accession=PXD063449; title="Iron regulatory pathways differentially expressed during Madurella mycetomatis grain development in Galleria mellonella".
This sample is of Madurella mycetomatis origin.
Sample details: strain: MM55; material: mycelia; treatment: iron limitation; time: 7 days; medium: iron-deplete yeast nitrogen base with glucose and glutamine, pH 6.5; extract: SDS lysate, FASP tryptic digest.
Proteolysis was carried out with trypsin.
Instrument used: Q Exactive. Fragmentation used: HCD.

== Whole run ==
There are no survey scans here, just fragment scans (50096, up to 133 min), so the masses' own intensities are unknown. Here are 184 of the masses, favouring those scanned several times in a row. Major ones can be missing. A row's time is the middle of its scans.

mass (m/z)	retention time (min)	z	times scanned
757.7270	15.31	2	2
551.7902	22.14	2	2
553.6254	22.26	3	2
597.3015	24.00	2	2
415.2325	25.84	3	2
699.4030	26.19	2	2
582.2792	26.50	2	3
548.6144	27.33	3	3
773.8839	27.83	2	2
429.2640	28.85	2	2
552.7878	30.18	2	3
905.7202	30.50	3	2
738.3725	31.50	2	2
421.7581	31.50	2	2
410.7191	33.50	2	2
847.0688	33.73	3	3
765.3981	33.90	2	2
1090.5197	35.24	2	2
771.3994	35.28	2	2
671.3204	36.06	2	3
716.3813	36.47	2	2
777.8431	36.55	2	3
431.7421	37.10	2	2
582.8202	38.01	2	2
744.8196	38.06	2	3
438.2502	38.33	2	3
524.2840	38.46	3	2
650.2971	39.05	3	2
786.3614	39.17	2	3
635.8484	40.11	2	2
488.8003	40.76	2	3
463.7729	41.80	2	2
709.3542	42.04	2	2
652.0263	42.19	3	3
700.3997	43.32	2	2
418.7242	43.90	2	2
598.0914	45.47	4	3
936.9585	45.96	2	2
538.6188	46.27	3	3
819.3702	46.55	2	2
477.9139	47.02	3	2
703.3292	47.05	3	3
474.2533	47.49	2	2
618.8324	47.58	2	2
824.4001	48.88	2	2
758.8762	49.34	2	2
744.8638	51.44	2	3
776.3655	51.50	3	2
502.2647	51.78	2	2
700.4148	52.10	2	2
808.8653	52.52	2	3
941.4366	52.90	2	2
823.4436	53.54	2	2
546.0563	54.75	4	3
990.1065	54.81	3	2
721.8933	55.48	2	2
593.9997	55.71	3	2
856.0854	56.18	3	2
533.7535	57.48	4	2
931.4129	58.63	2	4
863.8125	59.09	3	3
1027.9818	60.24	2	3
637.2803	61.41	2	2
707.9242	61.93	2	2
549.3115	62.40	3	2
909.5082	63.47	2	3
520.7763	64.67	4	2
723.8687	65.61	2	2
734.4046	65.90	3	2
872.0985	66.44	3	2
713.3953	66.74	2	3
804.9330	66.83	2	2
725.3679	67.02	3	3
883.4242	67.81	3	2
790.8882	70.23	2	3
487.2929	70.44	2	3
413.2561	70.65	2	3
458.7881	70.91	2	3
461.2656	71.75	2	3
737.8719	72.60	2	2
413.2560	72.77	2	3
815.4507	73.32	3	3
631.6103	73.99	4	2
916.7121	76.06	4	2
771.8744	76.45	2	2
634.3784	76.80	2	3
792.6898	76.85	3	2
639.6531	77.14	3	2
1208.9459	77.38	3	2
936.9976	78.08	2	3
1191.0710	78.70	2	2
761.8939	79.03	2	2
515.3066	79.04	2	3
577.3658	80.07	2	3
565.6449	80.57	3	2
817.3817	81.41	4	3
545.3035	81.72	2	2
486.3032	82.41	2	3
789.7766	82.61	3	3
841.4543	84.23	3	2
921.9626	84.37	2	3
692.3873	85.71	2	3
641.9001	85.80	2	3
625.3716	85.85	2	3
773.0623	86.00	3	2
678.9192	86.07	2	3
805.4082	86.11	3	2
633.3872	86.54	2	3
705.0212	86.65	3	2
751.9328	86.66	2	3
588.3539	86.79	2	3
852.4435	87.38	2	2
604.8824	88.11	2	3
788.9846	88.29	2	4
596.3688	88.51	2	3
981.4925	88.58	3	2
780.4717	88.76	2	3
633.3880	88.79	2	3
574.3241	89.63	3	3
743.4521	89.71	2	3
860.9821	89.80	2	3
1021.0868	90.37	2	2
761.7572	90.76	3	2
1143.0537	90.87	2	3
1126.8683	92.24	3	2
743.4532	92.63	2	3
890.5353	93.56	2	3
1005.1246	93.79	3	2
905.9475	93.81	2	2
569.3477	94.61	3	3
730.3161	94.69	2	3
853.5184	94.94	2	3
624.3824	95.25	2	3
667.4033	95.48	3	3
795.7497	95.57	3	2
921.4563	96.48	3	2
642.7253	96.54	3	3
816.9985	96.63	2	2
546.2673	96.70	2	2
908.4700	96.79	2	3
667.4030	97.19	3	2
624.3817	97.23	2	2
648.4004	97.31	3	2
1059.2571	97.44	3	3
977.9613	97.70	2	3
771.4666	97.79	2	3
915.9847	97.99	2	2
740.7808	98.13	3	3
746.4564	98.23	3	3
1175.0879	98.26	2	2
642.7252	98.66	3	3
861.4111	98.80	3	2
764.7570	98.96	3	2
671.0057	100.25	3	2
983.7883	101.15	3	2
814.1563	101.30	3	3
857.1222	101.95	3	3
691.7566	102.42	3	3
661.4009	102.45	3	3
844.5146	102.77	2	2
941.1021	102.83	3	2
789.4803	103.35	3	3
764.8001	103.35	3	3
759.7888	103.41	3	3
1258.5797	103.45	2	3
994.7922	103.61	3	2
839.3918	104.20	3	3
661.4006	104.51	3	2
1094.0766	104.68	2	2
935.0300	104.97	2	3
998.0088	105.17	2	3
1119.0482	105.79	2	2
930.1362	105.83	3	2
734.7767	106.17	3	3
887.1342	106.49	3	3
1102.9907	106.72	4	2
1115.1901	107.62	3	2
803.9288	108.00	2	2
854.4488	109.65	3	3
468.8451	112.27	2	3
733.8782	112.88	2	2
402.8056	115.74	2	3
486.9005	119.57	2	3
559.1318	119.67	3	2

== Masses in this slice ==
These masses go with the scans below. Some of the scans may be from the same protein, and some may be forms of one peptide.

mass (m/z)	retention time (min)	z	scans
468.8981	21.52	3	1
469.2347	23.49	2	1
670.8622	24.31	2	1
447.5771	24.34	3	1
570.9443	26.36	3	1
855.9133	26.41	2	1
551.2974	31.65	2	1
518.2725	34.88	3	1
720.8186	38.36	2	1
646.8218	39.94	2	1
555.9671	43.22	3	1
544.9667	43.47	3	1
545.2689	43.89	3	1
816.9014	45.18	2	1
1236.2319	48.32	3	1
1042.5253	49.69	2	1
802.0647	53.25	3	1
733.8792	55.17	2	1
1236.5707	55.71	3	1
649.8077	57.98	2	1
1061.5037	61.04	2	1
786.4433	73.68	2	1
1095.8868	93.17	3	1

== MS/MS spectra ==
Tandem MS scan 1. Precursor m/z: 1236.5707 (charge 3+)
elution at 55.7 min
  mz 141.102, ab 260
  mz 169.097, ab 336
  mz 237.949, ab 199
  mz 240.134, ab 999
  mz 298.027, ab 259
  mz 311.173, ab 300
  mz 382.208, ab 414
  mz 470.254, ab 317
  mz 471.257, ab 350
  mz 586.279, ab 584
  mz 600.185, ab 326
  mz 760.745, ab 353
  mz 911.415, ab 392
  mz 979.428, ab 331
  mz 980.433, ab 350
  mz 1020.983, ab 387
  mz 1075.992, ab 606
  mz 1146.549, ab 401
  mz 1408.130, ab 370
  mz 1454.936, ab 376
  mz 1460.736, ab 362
Proposed sequence: VAIDSPDKTDEEIHAAEAEQAATNGAEEAEAAPAAAAA via the M+2 peak (25%) / VAIDSPDKTDEEIHAAEAEQAATN[+0.9840]GAEEAEAAPAAAAA via the M+1 peak (25%) / VAIDSPDKTDEEIHAAEAEQ[+0.9840]AATNGAEEAEAAPAAAAA via the M+1 peak (5%)
Source protein: Single-stranded TG1-3 DNA-binding protein (MMYC01_200135, A0A150ASG8), if the peptide is right
Annotated peaks (top candidate):
internal AAP: 240.13
internal AAPA: 311.17
internal PAAAA: 382.21
y6: 471.26
b11^2: 586.28
b17^2: 911.42
b22^2: 1146.55

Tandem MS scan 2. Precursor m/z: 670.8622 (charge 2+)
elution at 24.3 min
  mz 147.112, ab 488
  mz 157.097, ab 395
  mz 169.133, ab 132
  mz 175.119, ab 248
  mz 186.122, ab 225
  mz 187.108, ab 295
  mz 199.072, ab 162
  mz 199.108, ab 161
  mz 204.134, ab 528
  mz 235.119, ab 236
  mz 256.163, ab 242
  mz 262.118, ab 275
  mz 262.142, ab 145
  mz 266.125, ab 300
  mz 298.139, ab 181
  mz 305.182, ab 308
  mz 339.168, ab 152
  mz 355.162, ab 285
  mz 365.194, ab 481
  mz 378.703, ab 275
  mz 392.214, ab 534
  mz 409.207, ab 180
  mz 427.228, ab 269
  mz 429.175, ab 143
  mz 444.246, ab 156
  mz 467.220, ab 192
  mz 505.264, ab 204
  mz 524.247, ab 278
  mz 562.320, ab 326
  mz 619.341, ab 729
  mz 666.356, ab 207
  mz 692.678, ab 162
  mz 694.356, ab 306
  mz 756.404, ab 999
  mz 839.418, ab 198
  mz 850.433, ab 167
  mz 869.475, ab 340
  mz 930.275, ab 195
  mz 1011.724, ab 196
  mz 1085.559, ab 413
Proposed sequence: GVVSEIHGAVSTGK (99%)
Source protein: Serine/threonine-protein kinase RIO1 (MMYC01_206781, A0A175W2G6)
Annotated peaks:
y1: 147.11
b2: 157.10
y2-H2O: 186.12
y2-NH3: 187.11
y2: 204.13
b3: 256.16
internal HGA: 266.13
y3: 305.18
internal HGAV: 365.19
y8^2: 378.70
y4: 392.21
y6: 562.32
y7: 619.34
y8: 756.40
b9: 850.43
y9: 869.48
y11: 1085.56

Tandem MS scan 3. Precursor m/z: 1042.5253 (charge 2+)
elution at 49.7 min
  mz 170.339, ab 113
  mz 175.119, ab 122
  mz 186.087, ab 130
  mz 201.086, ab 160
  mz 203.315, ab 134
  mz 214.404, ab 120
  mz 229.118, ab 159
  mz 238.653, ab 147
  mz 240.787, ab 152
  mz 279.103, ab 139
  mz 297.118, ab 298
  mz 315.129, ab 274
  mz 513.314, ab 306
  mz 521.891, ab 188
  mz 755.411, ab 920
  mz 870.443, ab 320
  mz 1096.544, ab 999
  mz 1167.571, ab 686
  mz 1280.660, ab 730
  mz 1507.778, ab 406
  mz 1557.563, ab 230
Proposed sequence: EANVYGAVLAPEDGGQPIQR (99%)
Source protein: Serine/threonine-protein kinase RIO1 (MMYC01_206781, A0A175W2G6)
Annotated peaks:
y1: 175.12
internal AN: 186.09
b2: 201.09
b3-H2O: 297.12
b3: 315.13
y4: 513.31
y7: 755.41
y8: 870.44
y10: 1096.54
y11: 1167.57
y12: 1280.66
y15: 1507.78

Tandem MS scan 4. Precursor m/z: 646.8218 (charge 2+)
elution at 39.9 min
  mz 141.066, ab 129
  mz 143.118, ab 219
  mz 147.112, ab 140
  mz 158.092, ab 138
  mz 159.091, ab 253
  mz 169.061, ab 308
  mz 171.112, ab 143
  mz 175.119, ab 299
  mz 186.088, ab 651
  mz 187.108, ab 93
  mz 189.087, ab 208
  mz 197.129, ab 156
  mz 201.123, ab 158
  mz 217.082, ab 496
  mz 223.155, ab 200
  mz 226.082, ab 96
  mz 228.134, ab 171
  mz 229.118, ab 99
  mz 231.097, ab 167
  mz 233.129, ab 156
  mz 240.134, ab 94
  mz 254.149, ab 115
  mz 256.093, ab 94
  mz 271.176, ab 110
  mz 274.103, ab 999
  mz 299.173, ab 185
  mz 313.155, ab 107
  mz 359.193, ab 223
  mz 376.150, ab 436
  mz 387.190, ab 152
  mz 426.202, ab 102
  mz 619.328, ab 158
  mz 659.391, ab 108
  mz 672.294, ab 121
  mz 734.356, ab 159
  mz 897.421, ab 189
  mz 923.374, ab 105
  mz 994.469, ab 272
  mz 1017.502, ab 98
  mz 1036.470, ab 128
Proposed sequence: ANLPYDLTEEK (99%)
Source protein: Single-stranded TG1-3 DNA-binding protein (MMYC01_200135, A0A150ASG8)
Annotated peaks:
y1: 147.11
a2: 158.09
b2-NH3: 169.06
b2: 186.09
a3: 271.18
b3: 299.17
internal PYD: 376.15
y3-H2O: 387.19
y5: 619.33
y6: 734.36
y7: 897.42
y8: 994.47
b9: 1017.50

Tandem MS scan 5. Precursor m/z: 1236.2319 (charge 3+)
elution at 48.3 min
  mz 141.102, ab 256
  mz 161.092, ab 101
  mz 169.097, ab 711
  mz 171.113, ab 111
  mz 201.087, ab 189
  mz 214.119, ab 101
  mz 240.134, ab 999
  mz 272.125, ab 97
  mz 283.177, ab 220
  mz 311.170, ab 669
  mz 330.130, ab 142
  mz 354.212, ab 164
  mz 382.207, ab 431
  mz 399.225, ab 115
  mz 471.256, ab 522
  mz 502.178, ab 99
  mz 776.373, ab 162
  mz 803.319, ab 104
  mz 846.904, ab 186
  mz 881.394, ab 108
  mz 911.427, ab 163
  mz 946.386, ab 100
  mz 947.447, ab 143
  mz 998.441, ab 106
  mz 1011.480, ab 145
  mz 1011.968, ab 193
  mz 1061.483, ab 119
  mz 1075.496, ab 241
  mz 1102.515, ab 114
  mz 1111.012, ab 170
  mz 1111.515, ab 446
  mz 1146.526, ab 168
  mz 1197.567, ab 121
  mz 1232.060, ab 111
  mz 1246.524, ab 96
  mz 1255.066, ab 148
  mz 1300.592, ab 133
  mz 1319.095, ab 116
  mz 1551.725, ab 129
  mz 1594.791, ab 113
Proposed sequence: VAIDSPDKTDEEIHAAEAEQAATN[+0.9840]GAEEAEAAPAAAAA (90%)
Source protein: Single-stranded TG1-3 DNA-binding protein (MMYC01_200135, A0A150ASG8)
Annotated peaks:
y2: 161.09
b2: 171.11
y3-H2O: 214.12
internal AAP: 240.13
internal AAE: 272.13
internal AAPA: 311.17
internal EAE: 330.13
internal PAAAA: 382.21
b4: 399.23
y6: 471.26
b16^2: 846.90
b17^2: 911.43
b19^2: 1011.48
b20^2: 1075.50
b21-NH3^2: 1102.52
b21^2: 1111.01
b22^2: 1146.53
b12: 1300.59

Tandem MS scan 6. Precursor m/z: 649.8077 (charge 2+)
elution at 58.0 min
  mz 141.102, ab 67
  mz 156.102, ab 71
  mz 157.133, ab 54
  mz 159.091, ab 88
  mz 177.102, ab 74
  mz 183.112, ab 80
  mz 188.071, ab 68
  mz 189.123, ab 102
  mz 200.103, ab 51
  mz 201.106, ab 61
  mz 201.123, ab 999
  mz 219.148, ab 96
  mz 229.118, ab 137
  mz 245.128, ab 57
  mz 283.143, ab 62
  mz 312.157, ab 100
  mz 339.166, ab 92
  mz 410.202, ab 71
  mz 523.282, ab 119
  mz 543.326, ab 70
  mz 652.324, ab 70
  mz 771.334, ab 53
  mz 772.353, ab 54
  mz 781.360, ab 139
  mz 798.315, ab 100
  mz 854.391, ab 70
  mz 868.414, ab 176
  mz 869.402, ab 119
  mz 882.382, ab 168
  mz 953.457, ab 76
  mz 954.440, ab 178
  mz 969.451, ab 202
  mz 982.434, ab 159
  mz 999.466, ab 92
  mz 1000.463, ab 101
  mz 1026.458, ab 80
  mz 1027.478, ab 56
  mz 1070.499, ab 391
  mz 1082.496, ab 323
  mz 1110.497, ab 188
Proposed sequence: unassigned

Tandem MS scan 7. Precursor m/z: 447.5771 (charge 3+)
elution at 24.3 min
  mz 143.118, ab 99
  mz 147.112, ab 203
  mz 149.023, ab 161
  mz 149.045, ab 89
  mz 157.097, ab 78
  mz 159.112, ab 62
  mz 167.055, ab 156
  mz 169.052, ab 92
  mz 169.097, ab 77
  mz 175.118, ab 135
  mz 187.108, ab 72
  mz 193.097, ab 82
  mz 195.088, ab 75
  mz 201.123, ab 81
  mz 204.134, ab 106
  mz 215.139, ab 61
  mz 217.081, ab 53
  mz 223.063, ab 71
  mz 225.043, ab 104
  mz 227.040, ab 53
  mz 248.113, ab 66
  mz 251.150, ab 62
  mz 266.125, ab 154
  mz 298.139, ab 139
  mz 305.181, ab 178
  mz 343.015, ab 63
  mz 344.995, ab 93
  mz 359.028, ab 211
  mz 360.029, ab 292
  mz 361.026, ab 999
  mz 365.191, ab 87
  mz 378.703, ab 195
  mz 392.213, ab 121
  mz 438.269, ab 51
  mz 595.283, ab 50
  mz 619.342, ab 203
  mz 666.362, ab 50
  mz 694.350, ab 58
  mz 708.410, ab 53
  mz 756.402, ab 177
The same neutral mass as scan 2, at another charge and at about the same time. The peaks in common include that scan's b2, y1, y2, y3, y4, y7, y8 and y8^2.
Proposed sequence: GVVSEIHGAVSTGK (99%)
Source protein: Serine/threonine-protein kinase RIO1 (MMYC01_206781, A0A175W2G6)
Annotated peaks:
y1: 147.11
b2: 157.10
y2-NH3: 187.11
y2: 204.13
internal HGA: 266.13
y3: 305.18
internal HGAV: 365.19
y8^2: 378.70
y4: 392.21
y7: 619.34
y8: 756.40

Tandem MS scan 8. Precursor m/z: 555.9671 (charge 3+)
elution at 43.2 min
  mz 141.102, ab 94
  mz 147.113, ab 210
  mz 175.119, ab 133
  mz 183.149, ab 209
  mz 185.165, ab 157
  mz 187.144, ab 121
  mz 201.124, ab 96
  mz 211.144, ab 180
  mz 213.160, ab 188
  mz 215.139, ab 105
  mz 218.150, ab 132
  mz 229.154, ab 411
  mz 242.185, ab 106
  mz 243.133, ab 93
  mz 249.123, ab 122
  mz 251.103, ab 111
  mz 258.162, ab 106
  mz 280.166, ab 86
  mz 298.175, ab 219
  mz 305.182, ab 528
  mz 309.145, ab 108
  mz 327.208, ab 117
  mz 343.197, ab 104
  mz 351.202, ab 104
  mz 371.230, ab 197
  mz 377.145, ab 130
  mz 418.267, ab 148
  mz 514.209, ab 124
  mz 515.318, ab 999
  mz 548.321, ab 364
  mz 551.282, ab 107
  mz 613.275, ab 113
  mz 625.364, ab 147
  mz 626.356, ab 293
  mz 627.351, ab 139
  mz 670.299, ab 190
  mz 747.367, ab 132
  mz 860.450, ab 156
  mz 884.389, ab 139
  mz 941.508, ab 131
Proposed sequence: LKELFNDYQPLSAK (99%)
Source protein: Single-stranded TG1-3 DNA-binding protein (MMYC01_200135, A0A150ASG8)
Annotated peaks:
y1: 147.11
internal PL-CO: 183.15
y2-NH3: 201.12
internal PL: 211.14
internal EL-CO: 215.14
y2: 218.15
b2: 242.19
internal EL: 243.13
y5^2: 258.16
internal PLS-H2O: 280.17
internal PLS: 298.18
y3: 305.18
b3: 371.23
internal FND: 377.15
y4: 418.27
y5: 515.32
y6-H2O: 625.36
y6-NH3: 626.36
b7: 860.45

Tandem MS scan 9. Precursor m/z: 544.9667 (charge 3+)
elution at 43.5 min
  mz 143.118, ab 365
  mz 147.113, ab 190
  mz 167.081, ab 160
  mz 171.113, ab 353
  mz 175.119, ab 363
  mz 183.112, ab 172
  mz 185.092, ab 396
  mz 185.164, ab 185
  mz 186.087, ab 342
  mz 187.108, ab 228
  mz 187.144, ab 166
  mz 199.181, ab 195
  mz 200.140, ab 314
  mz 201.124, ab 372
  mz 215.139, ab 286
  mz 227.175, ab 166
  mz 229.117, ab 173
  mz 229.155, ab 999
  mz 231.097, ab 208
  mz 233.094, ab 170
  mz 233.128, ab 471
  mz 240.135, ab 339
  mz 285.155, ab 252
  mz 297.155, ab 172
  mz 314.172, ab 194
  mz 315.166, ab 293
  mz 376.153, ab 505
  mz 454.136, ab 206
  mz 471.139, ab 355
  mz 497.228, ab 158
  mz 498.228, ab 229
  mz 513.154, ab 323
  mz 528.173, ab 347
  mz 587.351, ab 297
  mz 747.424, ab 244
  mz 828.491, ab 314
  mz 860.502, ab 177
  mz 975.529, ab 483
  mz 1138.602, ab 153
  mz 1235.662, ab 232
Proposed sequence: VANLPYDLTEEKLK (99%)
Source protein: Single-stranded TG1-3 DNA-binding protein (MMYC01_200135, A0A150ASG8)
Annotated peaks:
a2: 143.12
y1: 147.11
b2: 171.11
b3: 285.16
internal PYD: 376.15
y6: 747.42
y7: 860.50
y8: 975.53
y9: 1138.60
y10: 1235.66

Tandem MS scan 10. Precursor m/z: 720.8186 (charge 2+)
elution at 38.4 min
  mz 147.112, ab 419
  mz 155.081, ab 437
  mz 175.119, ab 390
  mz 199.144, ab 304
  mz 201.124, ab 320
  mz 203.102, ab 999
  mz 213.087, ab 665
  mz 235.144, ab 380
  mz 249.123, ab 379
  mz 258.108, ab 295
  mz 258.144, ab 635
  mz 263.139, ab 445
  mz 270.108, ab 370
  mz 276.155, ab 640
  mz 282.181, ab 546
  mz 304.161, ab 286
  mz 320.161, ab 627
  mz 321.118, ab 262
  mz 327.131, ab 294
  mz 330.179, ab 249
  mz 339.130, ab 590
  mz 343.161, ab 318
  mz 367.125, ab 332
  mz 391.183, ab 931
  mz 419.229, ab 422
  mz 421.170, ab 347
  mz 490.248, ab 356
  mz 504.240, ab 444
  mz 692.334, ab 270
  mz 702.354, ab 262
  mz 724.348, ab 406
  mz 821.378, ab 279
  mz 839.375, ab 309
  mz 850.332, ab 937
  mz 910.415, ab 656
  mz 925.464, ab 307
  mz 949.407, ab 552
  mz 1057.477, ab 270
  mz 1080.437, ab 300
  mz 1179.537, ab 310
Proposed sequence: GPDNFADAYVDEK (99%)
Source protein: Ribosomal RNA small subunit methyltransferase NEP1 (MMYC01_207318, A0A175VT15)
Annotated peaks:
y1: 147.11
b2: 155.08
internal ADA: 258.11
y2-H2O: 258.14
b3: 270.11
y2: 276.16
internal PDN: 327.13
b4-NH3: 367.13
y3: 391.18
internal ADAY: 421.17
y4: 490.25
y6: 724.35
y7: 839.38
y8: 910.42
y9: 1057.48

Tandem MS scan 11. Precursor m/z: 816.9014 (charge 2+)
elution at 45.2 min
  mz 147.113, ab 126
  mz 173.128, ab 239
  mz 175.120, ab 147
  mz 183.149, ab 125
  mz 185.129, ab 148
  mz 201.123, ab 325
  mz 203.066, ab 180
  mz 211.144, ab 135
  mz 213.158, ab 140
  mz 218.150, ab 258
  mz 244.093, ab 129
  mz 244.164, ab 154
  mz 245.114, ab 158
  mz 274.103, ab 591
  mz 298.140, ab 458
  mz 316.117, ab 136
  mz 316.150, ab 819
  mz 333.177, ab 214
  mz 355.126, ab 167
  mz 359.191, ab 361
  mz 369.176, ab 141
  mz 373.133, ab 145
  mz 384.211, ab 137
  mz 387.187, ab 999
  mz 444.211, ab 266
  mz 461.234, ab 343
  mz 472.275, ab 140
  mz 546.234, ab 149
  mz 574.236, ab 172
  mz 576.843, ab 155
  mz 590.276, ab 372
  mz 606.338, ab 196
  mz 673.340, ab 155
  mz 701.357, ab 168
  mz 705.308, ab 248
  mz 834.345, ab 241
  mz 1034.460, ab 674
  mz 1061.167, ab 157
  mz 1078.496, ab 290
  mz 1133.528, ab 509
Proposed sequence: LSDAIVSLEDEQDAK (99%)
Source protein: Anucleate primary sterigmata protein B (MMYC01_209254, A0A175VT35)
Annotated peaks:
y1: 147.11
a2: 173.13
internal AI: 185.13
b2: 201.12
internal SD: 203.07
internal IV: 213.16
y2: 218.15
internal QD: 244.09
internal SDA: 274.10
b3-H2O: 298.14
b3: 316.15
y3: 333.18
internal DEQ-H2O: 355.13
a4: 359.19
b4-H2O: 369.18
internal DEQ: 373.13
b4: 387.19
y4-NH3: 444.21
y4: 461.23
y5: 590.28
y6: 705.31
y7: 834.35
y9: 1034.46
y10: 1133.53

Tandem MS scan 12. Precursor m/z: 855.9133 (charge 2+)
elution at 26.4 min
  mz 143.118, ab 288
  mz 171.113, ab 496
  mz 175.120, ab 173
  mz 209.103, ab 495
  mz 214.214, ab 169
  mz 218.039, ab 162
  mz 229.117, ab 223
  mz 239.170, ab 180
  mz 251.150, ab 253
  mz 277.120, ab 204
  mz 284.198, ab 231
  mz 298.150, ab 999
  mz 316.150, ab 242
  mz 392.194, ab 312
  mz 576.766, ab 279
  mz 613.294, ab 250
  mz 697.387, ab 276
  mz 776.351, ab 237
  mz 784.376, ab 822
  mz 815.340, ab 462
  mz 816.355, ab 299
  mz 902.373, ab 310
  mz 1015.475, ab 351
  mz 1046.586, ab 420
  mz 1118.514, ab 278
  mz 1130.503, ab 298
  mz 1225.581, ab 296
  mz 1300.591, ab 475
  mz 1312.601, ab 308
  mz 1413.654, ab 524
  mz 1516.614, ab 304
Proposed sequence: VAIDSPDKTDEEIHAA (90%)
Source protein: Single-stranded TG1-3 DNA-binding protein (MMYC01_200135, A0A150ASG8)
Annotated peaks:
a2: 143.12
b2: 171.11
b3: 284.20
y3: 298.15
internal IDS: 316.15
y11^2: 613.29
y11: 1225.58
b12: 1300.59
y12: 1312.60
b13: 1413.65

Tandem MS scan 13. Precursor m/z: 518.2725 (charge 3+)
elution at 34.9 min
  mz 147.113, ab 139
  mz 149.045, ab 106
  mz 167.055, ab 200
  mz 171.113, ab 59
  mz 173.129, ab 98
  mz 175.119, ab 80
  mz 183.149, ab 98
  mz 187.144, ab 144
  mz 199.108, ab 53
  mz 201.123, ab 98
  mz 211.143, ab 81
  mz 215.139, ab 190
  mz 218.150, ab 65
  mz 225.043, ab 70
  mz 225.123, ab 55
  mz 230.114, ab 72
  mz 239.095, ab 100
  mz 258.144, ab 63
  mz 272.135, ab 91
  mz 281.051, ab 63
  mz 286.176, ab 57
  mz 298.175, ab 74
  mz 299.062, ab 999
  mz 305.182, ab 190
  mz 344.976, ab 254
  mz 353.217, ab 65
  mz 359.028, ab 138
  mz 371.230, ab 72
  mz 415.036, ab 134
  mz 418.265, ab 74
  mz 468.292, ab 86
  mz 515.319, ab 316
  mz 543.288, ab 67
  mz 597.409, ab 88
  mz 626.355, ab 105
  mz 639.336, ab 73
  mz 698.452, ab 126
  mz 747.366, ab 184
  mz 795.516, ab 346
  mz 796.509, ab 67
Compared with scan 8, this peptide measures about 113.08 Da lighter. Recurring here: scan 8's y1, y2, y3, y4 and y5. Moved by the same mass: that scan's b3 to 258.14 (b2 here), b7 to 747.37 (b6 here).
Proposed sequence: KELFNDYQPLSAK (99%)
Source protein: Single-stranded TG1-3 DNA-binding protein (MMYC01_200135, A0A150ASG8)
Annotated peaks:
y1: 147.11
y2-NH3: 201.12
y2: 218.15
b2: 258.14
internal PLS: 298.18
y3: 305.18
b3-H2O: 353.22
b3: 371.23
y4: 418.27
y5: 515.32
y6-NH3: 626.36
y11-H2O^2: 639.34
b6: 747.37

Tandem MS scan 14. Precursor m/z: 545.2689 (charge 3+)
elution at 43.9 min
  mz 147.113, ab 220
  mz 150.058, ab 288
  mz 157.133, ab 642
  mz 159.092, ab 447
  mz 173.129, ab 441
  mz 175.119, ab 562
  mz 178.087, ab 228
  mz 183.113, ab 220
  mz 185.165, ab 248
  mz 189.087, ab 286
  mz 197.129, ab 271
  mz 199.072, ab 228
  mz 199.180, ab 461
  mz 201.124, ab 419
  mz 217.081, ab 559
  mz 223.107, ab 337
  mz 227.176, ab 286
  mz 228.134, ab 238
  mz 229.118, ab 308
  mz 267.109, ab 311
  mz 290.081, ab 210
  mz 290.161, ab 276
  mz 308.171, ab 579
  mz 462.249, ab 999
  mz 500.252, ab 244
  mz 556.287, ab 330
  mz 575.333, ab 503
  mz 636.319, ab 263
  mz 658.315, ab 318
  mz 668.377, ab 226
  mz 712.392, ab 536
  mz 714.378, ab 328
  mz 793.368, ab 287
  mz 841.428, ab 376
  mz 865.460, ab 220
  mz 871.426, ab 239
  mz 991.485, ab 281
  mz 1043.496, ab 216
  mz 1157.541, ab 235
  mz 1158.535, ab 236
Proposed sequence: YSLLNSDEHIGVMR (99%)
Source protein: Ribosomal RNA small subunit methyltransferase NEP1 (MMYC01_207318, A0A175VT15)
Annotated peaks:
y1: 175.12
a2: 223.11
internal HIG: 308.17
y4: 462.25
y5: 575.33
y6: 712.39
b7: 793.37
y7: 841.43
y9: 1043.50
y10: 1157.54
y10+i: 1158.54

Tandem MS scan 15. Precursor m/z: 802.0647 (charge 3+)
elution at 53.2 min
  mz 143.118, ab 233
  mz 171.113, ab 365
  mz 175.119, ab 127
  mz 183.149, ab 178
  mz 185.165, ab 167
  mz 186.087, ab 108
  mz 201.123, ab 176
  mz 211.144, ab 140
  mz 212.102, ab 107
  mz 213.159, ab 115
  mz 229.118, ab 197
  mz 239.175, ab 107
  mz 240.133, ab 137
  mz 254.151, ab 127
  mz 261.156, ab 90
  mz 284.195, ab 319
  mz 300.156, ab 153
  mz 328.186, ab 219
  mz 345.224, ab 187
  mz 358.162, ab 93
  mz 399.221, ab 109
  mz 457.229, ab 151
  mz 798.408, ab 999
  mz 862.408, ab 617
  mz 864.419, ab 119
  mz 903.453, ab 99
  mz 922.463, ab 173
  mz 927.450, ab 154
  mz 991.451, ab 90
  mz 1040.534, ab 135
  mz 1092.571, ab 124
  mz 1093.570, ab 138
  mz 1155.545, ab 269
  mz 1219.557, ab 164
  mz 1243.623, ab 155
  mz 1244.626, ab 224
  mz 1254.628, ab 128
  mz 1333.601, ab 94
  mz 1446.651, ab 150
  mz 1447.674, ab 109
Proposed sequence: ASAGTLVTGTVLDDAERDELENK (60%)
Source protein: Anucleate primary sterigmata protein B (MMYC01_209254, A0A175VT35), if the peptide is right
Annotated peaks:
b3-H2O: 212.10
y2: 261.16
y7: 903.45
y11: 1333.60
y12: 1446.65

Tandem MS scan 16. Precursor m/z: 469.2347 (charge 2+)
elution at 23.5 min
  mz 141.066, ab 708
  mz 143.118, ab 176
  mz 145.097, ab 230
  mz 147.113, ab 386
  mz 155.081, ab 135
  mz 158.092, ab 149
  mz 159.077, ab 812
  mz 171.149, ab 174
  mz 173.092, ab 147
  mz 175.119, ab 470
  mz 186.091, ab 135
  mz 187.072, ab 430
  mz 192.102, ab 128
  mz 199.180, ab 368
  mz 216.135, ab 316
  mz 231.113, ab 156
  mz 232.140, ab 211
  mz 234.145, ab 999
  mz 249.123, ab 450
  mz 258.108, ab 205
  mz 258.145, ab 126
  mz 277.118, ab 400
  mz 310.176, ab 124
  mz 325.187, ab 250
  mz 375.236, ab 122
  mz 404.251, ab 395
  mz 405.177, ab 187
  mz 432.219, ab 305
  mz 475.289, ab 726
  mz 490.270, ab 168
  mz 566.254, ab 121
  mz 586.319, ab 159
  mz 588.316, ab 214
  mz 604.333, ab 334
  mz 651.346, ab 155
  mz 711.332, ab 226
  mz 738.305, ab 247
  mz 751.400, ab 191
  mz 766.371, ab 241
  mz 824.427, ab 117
Proposed sequence: ADFEAKEK (90%)
Source protein: Uncharacterized protein (MMYC01_206281, A0A175W606)
Annotated peaks:
y1: 147.11
a2: 159.08
b2: 187.07
y2-H2O: 258.15
y3: 404.25
y4: 475.29
y5-H2O: 586.32
y5: 604.33
y6: 751.40

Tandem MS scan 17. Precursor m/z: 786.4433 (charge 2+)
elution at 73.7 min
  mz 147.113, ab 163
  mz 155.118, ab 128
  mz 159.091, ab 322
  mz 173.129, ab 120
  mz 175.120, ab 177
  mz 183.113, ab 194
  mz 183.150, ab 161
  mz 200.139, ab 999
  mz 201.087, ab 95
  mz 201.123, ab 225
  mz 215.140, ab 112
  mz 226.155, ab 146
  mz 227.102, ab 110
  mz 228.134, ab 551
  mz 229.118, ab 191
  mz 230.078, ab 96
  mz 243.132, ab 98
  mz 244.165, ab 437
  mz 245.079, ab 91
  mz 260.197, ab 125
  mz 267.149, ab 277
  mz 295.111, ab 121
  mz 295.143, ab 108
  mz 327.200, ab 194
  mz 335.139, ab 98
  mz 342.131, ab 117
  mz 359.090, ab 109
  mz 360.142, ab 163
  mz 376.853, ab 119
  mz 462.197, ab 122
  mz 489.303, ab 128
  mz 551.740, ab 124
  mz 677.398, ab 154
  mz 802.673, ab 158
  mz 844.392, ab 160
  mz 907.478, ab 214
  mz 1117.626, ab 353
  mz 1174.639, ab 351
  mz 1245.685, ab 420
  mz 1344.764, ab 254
Proposed sequence: NIVAGPITEEILFR (99%)
Source protein: intramembrane prenyl-peptidase Rce1 (MMYC01_207133, A0A175VVN4)
Annotated peaks:
y1: 175.12
a2: 200.14
internal IT: 215.14
b2: 228.13
internal EI: 243.13
b3: 327.20
internal TEE-H2O: 342.13
internal TEE: 360.14
y5: 677.40
y7: 907.48
y9: 1117.63
y10: 1174.64
y11: 1245.69
y12: 1344.76

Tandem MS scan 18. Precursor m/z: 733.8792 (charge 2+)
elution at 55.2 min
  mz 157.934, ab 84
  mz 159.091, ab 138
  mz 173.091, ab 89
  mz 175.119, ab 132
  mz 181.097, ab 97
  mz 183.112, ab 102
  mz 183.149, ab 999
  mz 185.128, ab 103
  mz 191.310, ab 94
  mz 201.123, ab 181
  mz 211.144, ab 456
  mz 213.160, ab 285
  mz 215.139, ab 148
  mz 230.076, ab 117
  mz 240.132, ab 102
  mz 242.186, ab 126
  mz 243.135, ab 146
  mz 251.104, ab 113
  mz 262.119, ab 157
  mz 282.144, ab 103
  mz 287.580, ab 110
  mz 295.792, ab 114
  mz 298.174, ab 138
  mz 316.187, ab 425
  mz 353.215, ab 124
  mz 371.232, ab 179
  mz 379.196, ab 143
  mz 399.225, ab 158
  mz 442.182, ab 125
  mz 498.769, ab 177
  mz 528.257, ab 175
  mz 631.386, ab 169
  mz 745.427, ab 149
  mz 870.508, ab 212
Compared with scan 8, this peptide measures about 199.14 Da lighter. Shared peaks include that scan's b2 and b3. Moved by the same mass: that scan's y5 to 316.19 (y3 here).
Proposed sequence: LKELFNDYQPLS (80%)
Source protein: Single-stranded TG1-3 DNA-binding protein (MMYC01_200135, A0A150ASG8), if the peptide is right
Annotated peaks:
y2-H2O: 201.12
b2: 242.19
y3-H2O: 298.17
y3: 316.19
b3-H2O: 353.22
b3: 371.23
b5: 631.39
b6: 745.43

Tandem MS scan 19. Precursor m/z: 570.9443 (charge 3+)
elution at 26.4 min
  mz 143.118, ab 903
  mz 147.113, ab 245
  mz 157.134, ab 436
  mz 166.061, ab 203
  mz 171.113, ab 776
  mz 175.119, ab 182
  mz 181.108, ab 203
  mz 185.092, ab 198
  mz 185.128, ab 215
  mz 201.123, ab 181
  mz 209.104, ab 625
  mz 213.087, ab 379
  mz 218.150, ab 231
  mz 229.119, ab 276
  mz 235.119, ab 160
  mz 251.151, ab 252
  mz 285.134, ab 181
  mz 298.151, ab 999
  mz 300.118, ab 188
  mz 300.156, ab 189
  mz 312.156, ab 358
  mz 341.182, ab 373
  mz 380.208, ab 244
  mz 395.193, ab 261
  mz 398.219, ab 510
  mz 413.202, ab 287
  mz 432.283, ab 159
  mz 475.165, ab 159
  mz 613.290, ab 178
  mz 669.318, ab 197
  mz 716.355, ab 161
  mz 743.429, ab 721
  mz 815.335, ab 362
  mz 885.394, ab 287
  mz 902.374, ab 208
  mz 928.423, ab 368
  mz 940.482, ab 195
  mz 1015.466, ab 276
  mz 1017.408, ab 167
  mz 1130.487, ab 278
Same neutral mass as scan 12, at another charge and at about the same time. The peaks in common include scan 12's b2, y3 and y11^2.
Proposed sequence: VAIDSPDKTDEEIHAA (90%)
Source protein: Single-stranded TG1-3 DNA-binding protein (MMYC01_200135, A0A150ASG8)
Annotated peaks:
a2: 143.12
b2: 171.11
y3: 298.15
internal DSP: 300.12
internal AID: 300.16
internal PDK: 341.18
internal IDSP: 413.20
internal TDEE: 475.17
y11^2: 613.29
y6: 669.32
y8: 885.39

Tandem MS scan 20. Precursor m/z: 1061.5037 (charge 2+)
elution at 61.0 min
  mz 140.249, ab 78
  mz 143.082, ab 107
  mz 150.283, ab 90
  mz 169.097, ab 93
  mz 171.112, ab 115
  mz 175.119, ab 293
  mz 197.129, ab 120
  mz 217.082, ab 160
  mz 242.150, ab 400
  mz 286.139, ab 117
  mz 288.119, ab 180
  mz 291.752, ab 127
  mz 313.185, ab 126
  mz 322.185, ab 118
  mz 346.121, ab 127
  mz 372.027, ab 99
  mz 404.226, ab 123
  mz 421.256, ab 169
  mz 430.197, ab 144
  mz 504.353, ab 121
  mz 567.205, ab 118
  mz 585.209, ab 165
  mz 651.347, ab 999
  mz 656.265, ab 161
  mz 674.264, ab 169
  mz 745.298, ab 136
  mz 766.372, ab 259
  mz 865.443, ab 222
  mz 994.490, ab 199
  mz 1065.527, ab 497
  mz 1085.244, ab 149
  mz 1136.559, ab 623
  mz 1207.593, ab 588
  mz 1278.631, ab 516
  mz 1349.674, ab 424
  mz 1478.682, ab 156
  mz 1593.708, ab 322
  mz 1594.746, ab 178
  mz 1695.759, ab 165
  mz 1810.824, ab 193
Proposed sequence: AAVADTDEAAAAAEVDTEVFR (99%)
Source protein: Serine/threonine-protein kinase RIO1 (MMYC01_206781, A0A175W2G6)
Annotated peaks:
b2: 143.08
internal AV: 171.11
y1: 175.12
internal DT: 217.08
b3: 242.15
internal VAD: 286.14
internal ADT: 288.12
b4: 313.19
y2: 322.19
y3-NH3: 404.23
y3: 421.26
y5: 651.35
y6: 766.37
y7: 865.44
y8: 994.49
y9: 1065.53
y10: 1136.56
y11: 1207.59
y12: 1278.63
y13: 1349.67

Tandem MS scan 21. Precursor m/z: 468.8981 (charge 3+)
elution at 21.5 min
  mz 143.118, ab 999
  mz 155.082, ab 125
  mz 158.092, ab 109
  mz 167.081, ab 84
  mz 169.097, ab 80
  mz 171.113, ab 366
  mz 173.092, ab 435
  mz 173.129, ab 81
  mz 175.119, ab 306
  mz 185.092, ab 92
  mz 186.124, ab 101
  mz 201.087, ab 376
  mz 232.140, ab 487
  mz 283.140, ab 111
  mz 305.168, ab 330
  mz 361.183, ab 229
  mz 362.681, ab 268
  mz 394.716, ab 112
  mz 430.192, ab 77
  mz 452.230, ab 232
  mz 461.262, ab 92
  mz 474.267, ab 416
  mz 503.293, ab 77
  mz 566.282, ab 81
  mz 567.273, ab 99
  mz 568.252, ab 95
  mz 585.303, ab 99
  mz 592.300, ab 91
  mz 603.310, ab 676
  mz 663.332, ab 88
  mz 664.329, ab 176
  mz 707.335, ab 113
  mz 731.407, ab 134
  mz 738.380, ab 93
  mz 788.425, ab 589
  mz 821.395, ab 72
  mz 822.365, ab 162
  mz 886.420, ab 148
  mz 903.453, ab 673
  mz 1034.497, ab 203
Proposed sequence: AVAEMN[+0.9840]GKEIEGR (99%)
Source protein: Single-stranded TG1-3 DNA-binding protein (MMYC01_200135, A0A150ASG8)
Annotated peaks:
a2: 143.12
y1-NH3: 158.09
b2: 171.11
internal AE-CO: 173.09
y1: 175.12
internal GK: 186.12
internal AE: 201.09
y2: 232.14
y3: 361.18
y7^2: 394.72
internal N[+0.9840]GKE: 430.19
y8^2: 452.23
y4: 474.27
y5-H2O: 585.30
y5: 603.31
y6: 731.41
y7: 788.43
y8-NH3: 886.42
y8: 903.45
y9: 1034.50

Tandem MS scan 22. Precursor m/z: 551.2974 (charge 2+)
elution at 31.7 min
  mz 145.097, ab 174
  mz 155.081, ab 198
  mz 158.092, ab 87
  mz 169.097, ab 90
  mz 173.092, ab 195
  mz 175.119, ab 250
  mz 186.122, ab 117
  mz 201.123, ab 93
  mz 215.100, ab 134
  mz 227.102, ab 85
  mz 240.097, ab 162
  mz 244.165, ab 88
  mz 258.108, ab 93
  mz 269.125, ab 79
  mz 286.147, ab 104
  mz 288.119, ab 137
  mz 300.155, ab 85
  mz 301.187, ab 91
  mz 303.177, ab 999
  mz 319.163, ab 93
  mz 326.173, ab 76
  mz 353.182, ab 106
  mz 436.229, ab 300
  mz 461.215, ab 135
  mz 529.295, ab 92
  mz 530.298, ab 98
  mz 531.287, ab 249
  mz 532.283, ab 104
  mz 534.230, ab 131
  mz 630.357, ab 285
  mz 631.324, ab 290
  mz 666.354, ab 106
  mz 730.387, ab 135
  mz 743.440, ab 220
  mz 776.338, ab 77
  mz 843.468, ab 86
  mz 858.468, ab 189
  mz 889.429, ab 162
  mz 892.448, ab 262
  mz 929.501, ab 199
Proposed sequence: ATADLVLDQR (99%)
Source protein: Serine/threonine-protein kinase RIO1 (MMYC01_206781, A0A175W2G6)
Annotated peaks:
a2: 145.10
b2-H2O: 155.08
y1-NH3: 158.09
b2: 173.09
y1: 175.12
y2-NH3: 286.15
internal TAD: 288.12
internal ADL: 300.16
y2: 303.18
y4: 531.29
y5: 630.36
y6: 743.44
y7: 858.47
y8: 929.50

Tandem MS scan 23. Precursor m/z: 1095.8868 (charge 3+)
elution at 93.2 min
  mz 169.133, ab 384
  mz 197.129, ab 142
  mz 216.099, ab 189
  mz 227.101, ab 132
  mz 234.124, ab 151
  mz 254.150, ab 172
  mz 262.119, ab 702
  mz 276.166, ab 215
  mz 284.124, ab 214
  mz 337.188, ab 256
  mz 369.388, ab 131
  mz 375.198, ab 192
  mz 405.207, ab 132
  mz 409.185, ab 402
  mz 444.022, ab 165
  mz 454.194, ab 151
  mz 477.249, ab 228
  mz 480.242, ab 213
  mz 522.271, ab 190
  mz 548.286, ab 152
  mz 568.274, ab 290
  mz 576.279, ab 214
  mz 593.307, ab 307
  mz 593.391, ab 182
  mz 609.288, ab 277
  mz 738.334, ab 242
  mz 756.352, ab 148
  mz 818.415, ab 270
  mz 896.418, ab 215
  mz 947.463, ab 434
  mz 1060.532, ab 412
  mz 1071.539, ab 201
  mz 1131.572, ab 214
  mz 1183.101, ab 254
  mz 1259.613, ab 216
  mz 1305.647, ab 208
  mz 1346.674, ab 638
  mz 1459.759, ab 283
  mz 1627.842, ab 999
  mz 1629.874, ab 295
Proposed sequence: AIFNFITNPEGPVEEPALSQAIEHLYETR (90%)
Source protein: Serine/threonine-protein kinase RIO1 (MMYC01_206781, A0A175W2G6)
Annotated peaks:
internal PV-CO: 169.13
internal PV: 197.13
internal TN: 216.10
internal PE: 227.10
internal FN-CO: 234.12
internal GPV: 254.15
internal FN: 262.12
y2: 276.17
internal PEG: 284.12
y3: 405.21
internal FNF: 409.19
internal PEGPV: 480.24
y8-NH3^2: 522.27
y4: 568.27
b5-NH3: 576.28
b5: 593.31
internal PEGPVE: 609.29
y6: 818.42
y7: 947.46
y8: 1060.53
y9: 1131.57
y21^2: 1183.10
y10: 1259.61
y11: 1346.67
y12: 1459.76
y14: 1627.84

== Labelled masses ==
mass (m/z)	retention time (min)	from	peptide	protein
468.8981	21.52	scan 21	AVAEMN[+0.9840]GKEIEGR	Single-stranded TG1-3 DNA-binding protein (A0A150ASG8)
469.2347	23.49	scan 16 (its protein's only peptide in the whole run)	ADFEAKEK	Uncharacterized protein (A0A175W606) (rests on one peptide)
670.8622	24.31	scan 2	GVVSEIHGAVSTGK	Serine/threonine-protein kinase RIO1 (A0A175W2G6)
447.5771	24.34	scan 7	GVVSEIHGAVSTGK	Serine/threonine-protein kinase RIO1 (A0A175W2G6)
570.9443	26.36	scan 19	VAIDSPDKTDEEIHAA	Single-stranded TG1-3 DNA-binding protein (A0A150ASG8)
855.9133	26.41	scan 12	VAIDSPDKTDEEIHAA	Single-stranded TG1-3 DNA-binding protein (A0A150ASG8)
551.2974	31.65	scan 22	ATADLVLDQR	Serine/threonine-protein kinase RIO1 (A0A175W2G6)
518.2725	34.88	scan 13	KELFNDYQPLSAK	Single-stranded TG1-3 DNA-binding protein (A0A150ASG8)
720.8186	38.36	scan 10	GPDNFADAYVDEK	Ribosomal RNA small subunit methyltransferase NEP1 (A0A175VT15)
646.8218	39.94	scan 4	ANLPYDLTEEK	Single-stranded TG1-3 DNA-binding protein (A0A150ASG8)
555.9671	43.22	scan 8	LKELFNDYQPLSAK	Single-stranded TG1-3 DNA-binding protein (A0A150ASG8)
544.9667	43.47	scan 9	VANLPYDLTEEKLK	Single-stranded TG1-3 DNA-binding protein (A0A150ASG8)
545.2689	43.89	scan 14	YSLLNSDEHIGVMR	Ribosomal RNA small subunit methyltransferase NEP1 (A0A175VT15)
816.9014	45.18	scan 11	LSDAIVSLEDEQDAK	Anucleate primary sterigmata protein B (A0A175VT35)
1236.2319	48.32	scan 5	VAIDSPDKTDEEIHAAEAEQAATN[+0.9840]GAEEAEAAPAAAAA	Single-stranded TG1-3 DNA-binding protein (A0A150ASG8)
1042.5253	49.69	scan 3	EANVYGAVLAPEDGGQPIQR	Serine/threonine-protein kinase RIO1 (A0A175W2G6)
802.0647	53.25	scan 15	ASAGTLVTGTVLDDAERDELENK (uncertain)	Anucleate primary sterigmata protein B (A0A175VT35), if the peptide is right
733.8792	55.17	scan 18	LKELFNDYQPLS (uncertain)	Single-stranded TG1-3 DNA-binding protein (A0A150ASG8), if the peptide is right
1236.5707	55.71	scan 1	VAIDSPDKTDEEIHAAEAEQAATNGAEEAEAAPAAAAA via the M+2 peak (only a guess)	Single-stranded TG1-3 DNA-binding protein (A0A150ASG8), if the peptide is right
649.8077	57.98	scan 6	not assigned	-
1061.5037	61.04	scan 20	AAVADTDEAAAAAEVDTEVFR	Serine/threonine-protein kinase RIO1 (A0A175W2G6)
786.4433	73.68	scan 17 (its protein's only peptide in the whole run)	NIVAGPITEEILFR	intramembrane prenyl-peptidase Rce1 (A0A175VVN4) (rests on one peptide)
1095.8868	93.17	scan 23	AIFNFITNPEGPVEEPALSQAIEHLYETR	Serine/threonine-protein kinase RIO1 (A0A175W2G6)

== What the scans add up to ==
- Scans 2, 3, 7, 20, 22 and 23: 5 peptides of Serine/threonine-protein kinase RIO1 (MMYC01_206781, A0A175W2G6). These scans cover residues 88-97, 109-142 and 322-371 of its 503 residues.
- Scans 4, 5, 8, 9, 12, 13, 19 and 21: 7 peptides of Single-stranded TG1-3 DNA-binding protein (MMYC01_200135, A0A150ASG8). These scans cover residues 244-269, 309-321 and 327-364 of its 364 residues. Scans 1 and 18 may belong here too.
- Scans 10 and 14: 2 peptides of Ribosomal RNA small subunit methyltransferase NEP1 (MMYC01_207318, A0A175VT15). These scans cover residues 63-76 and 210-222 of its 250 residues.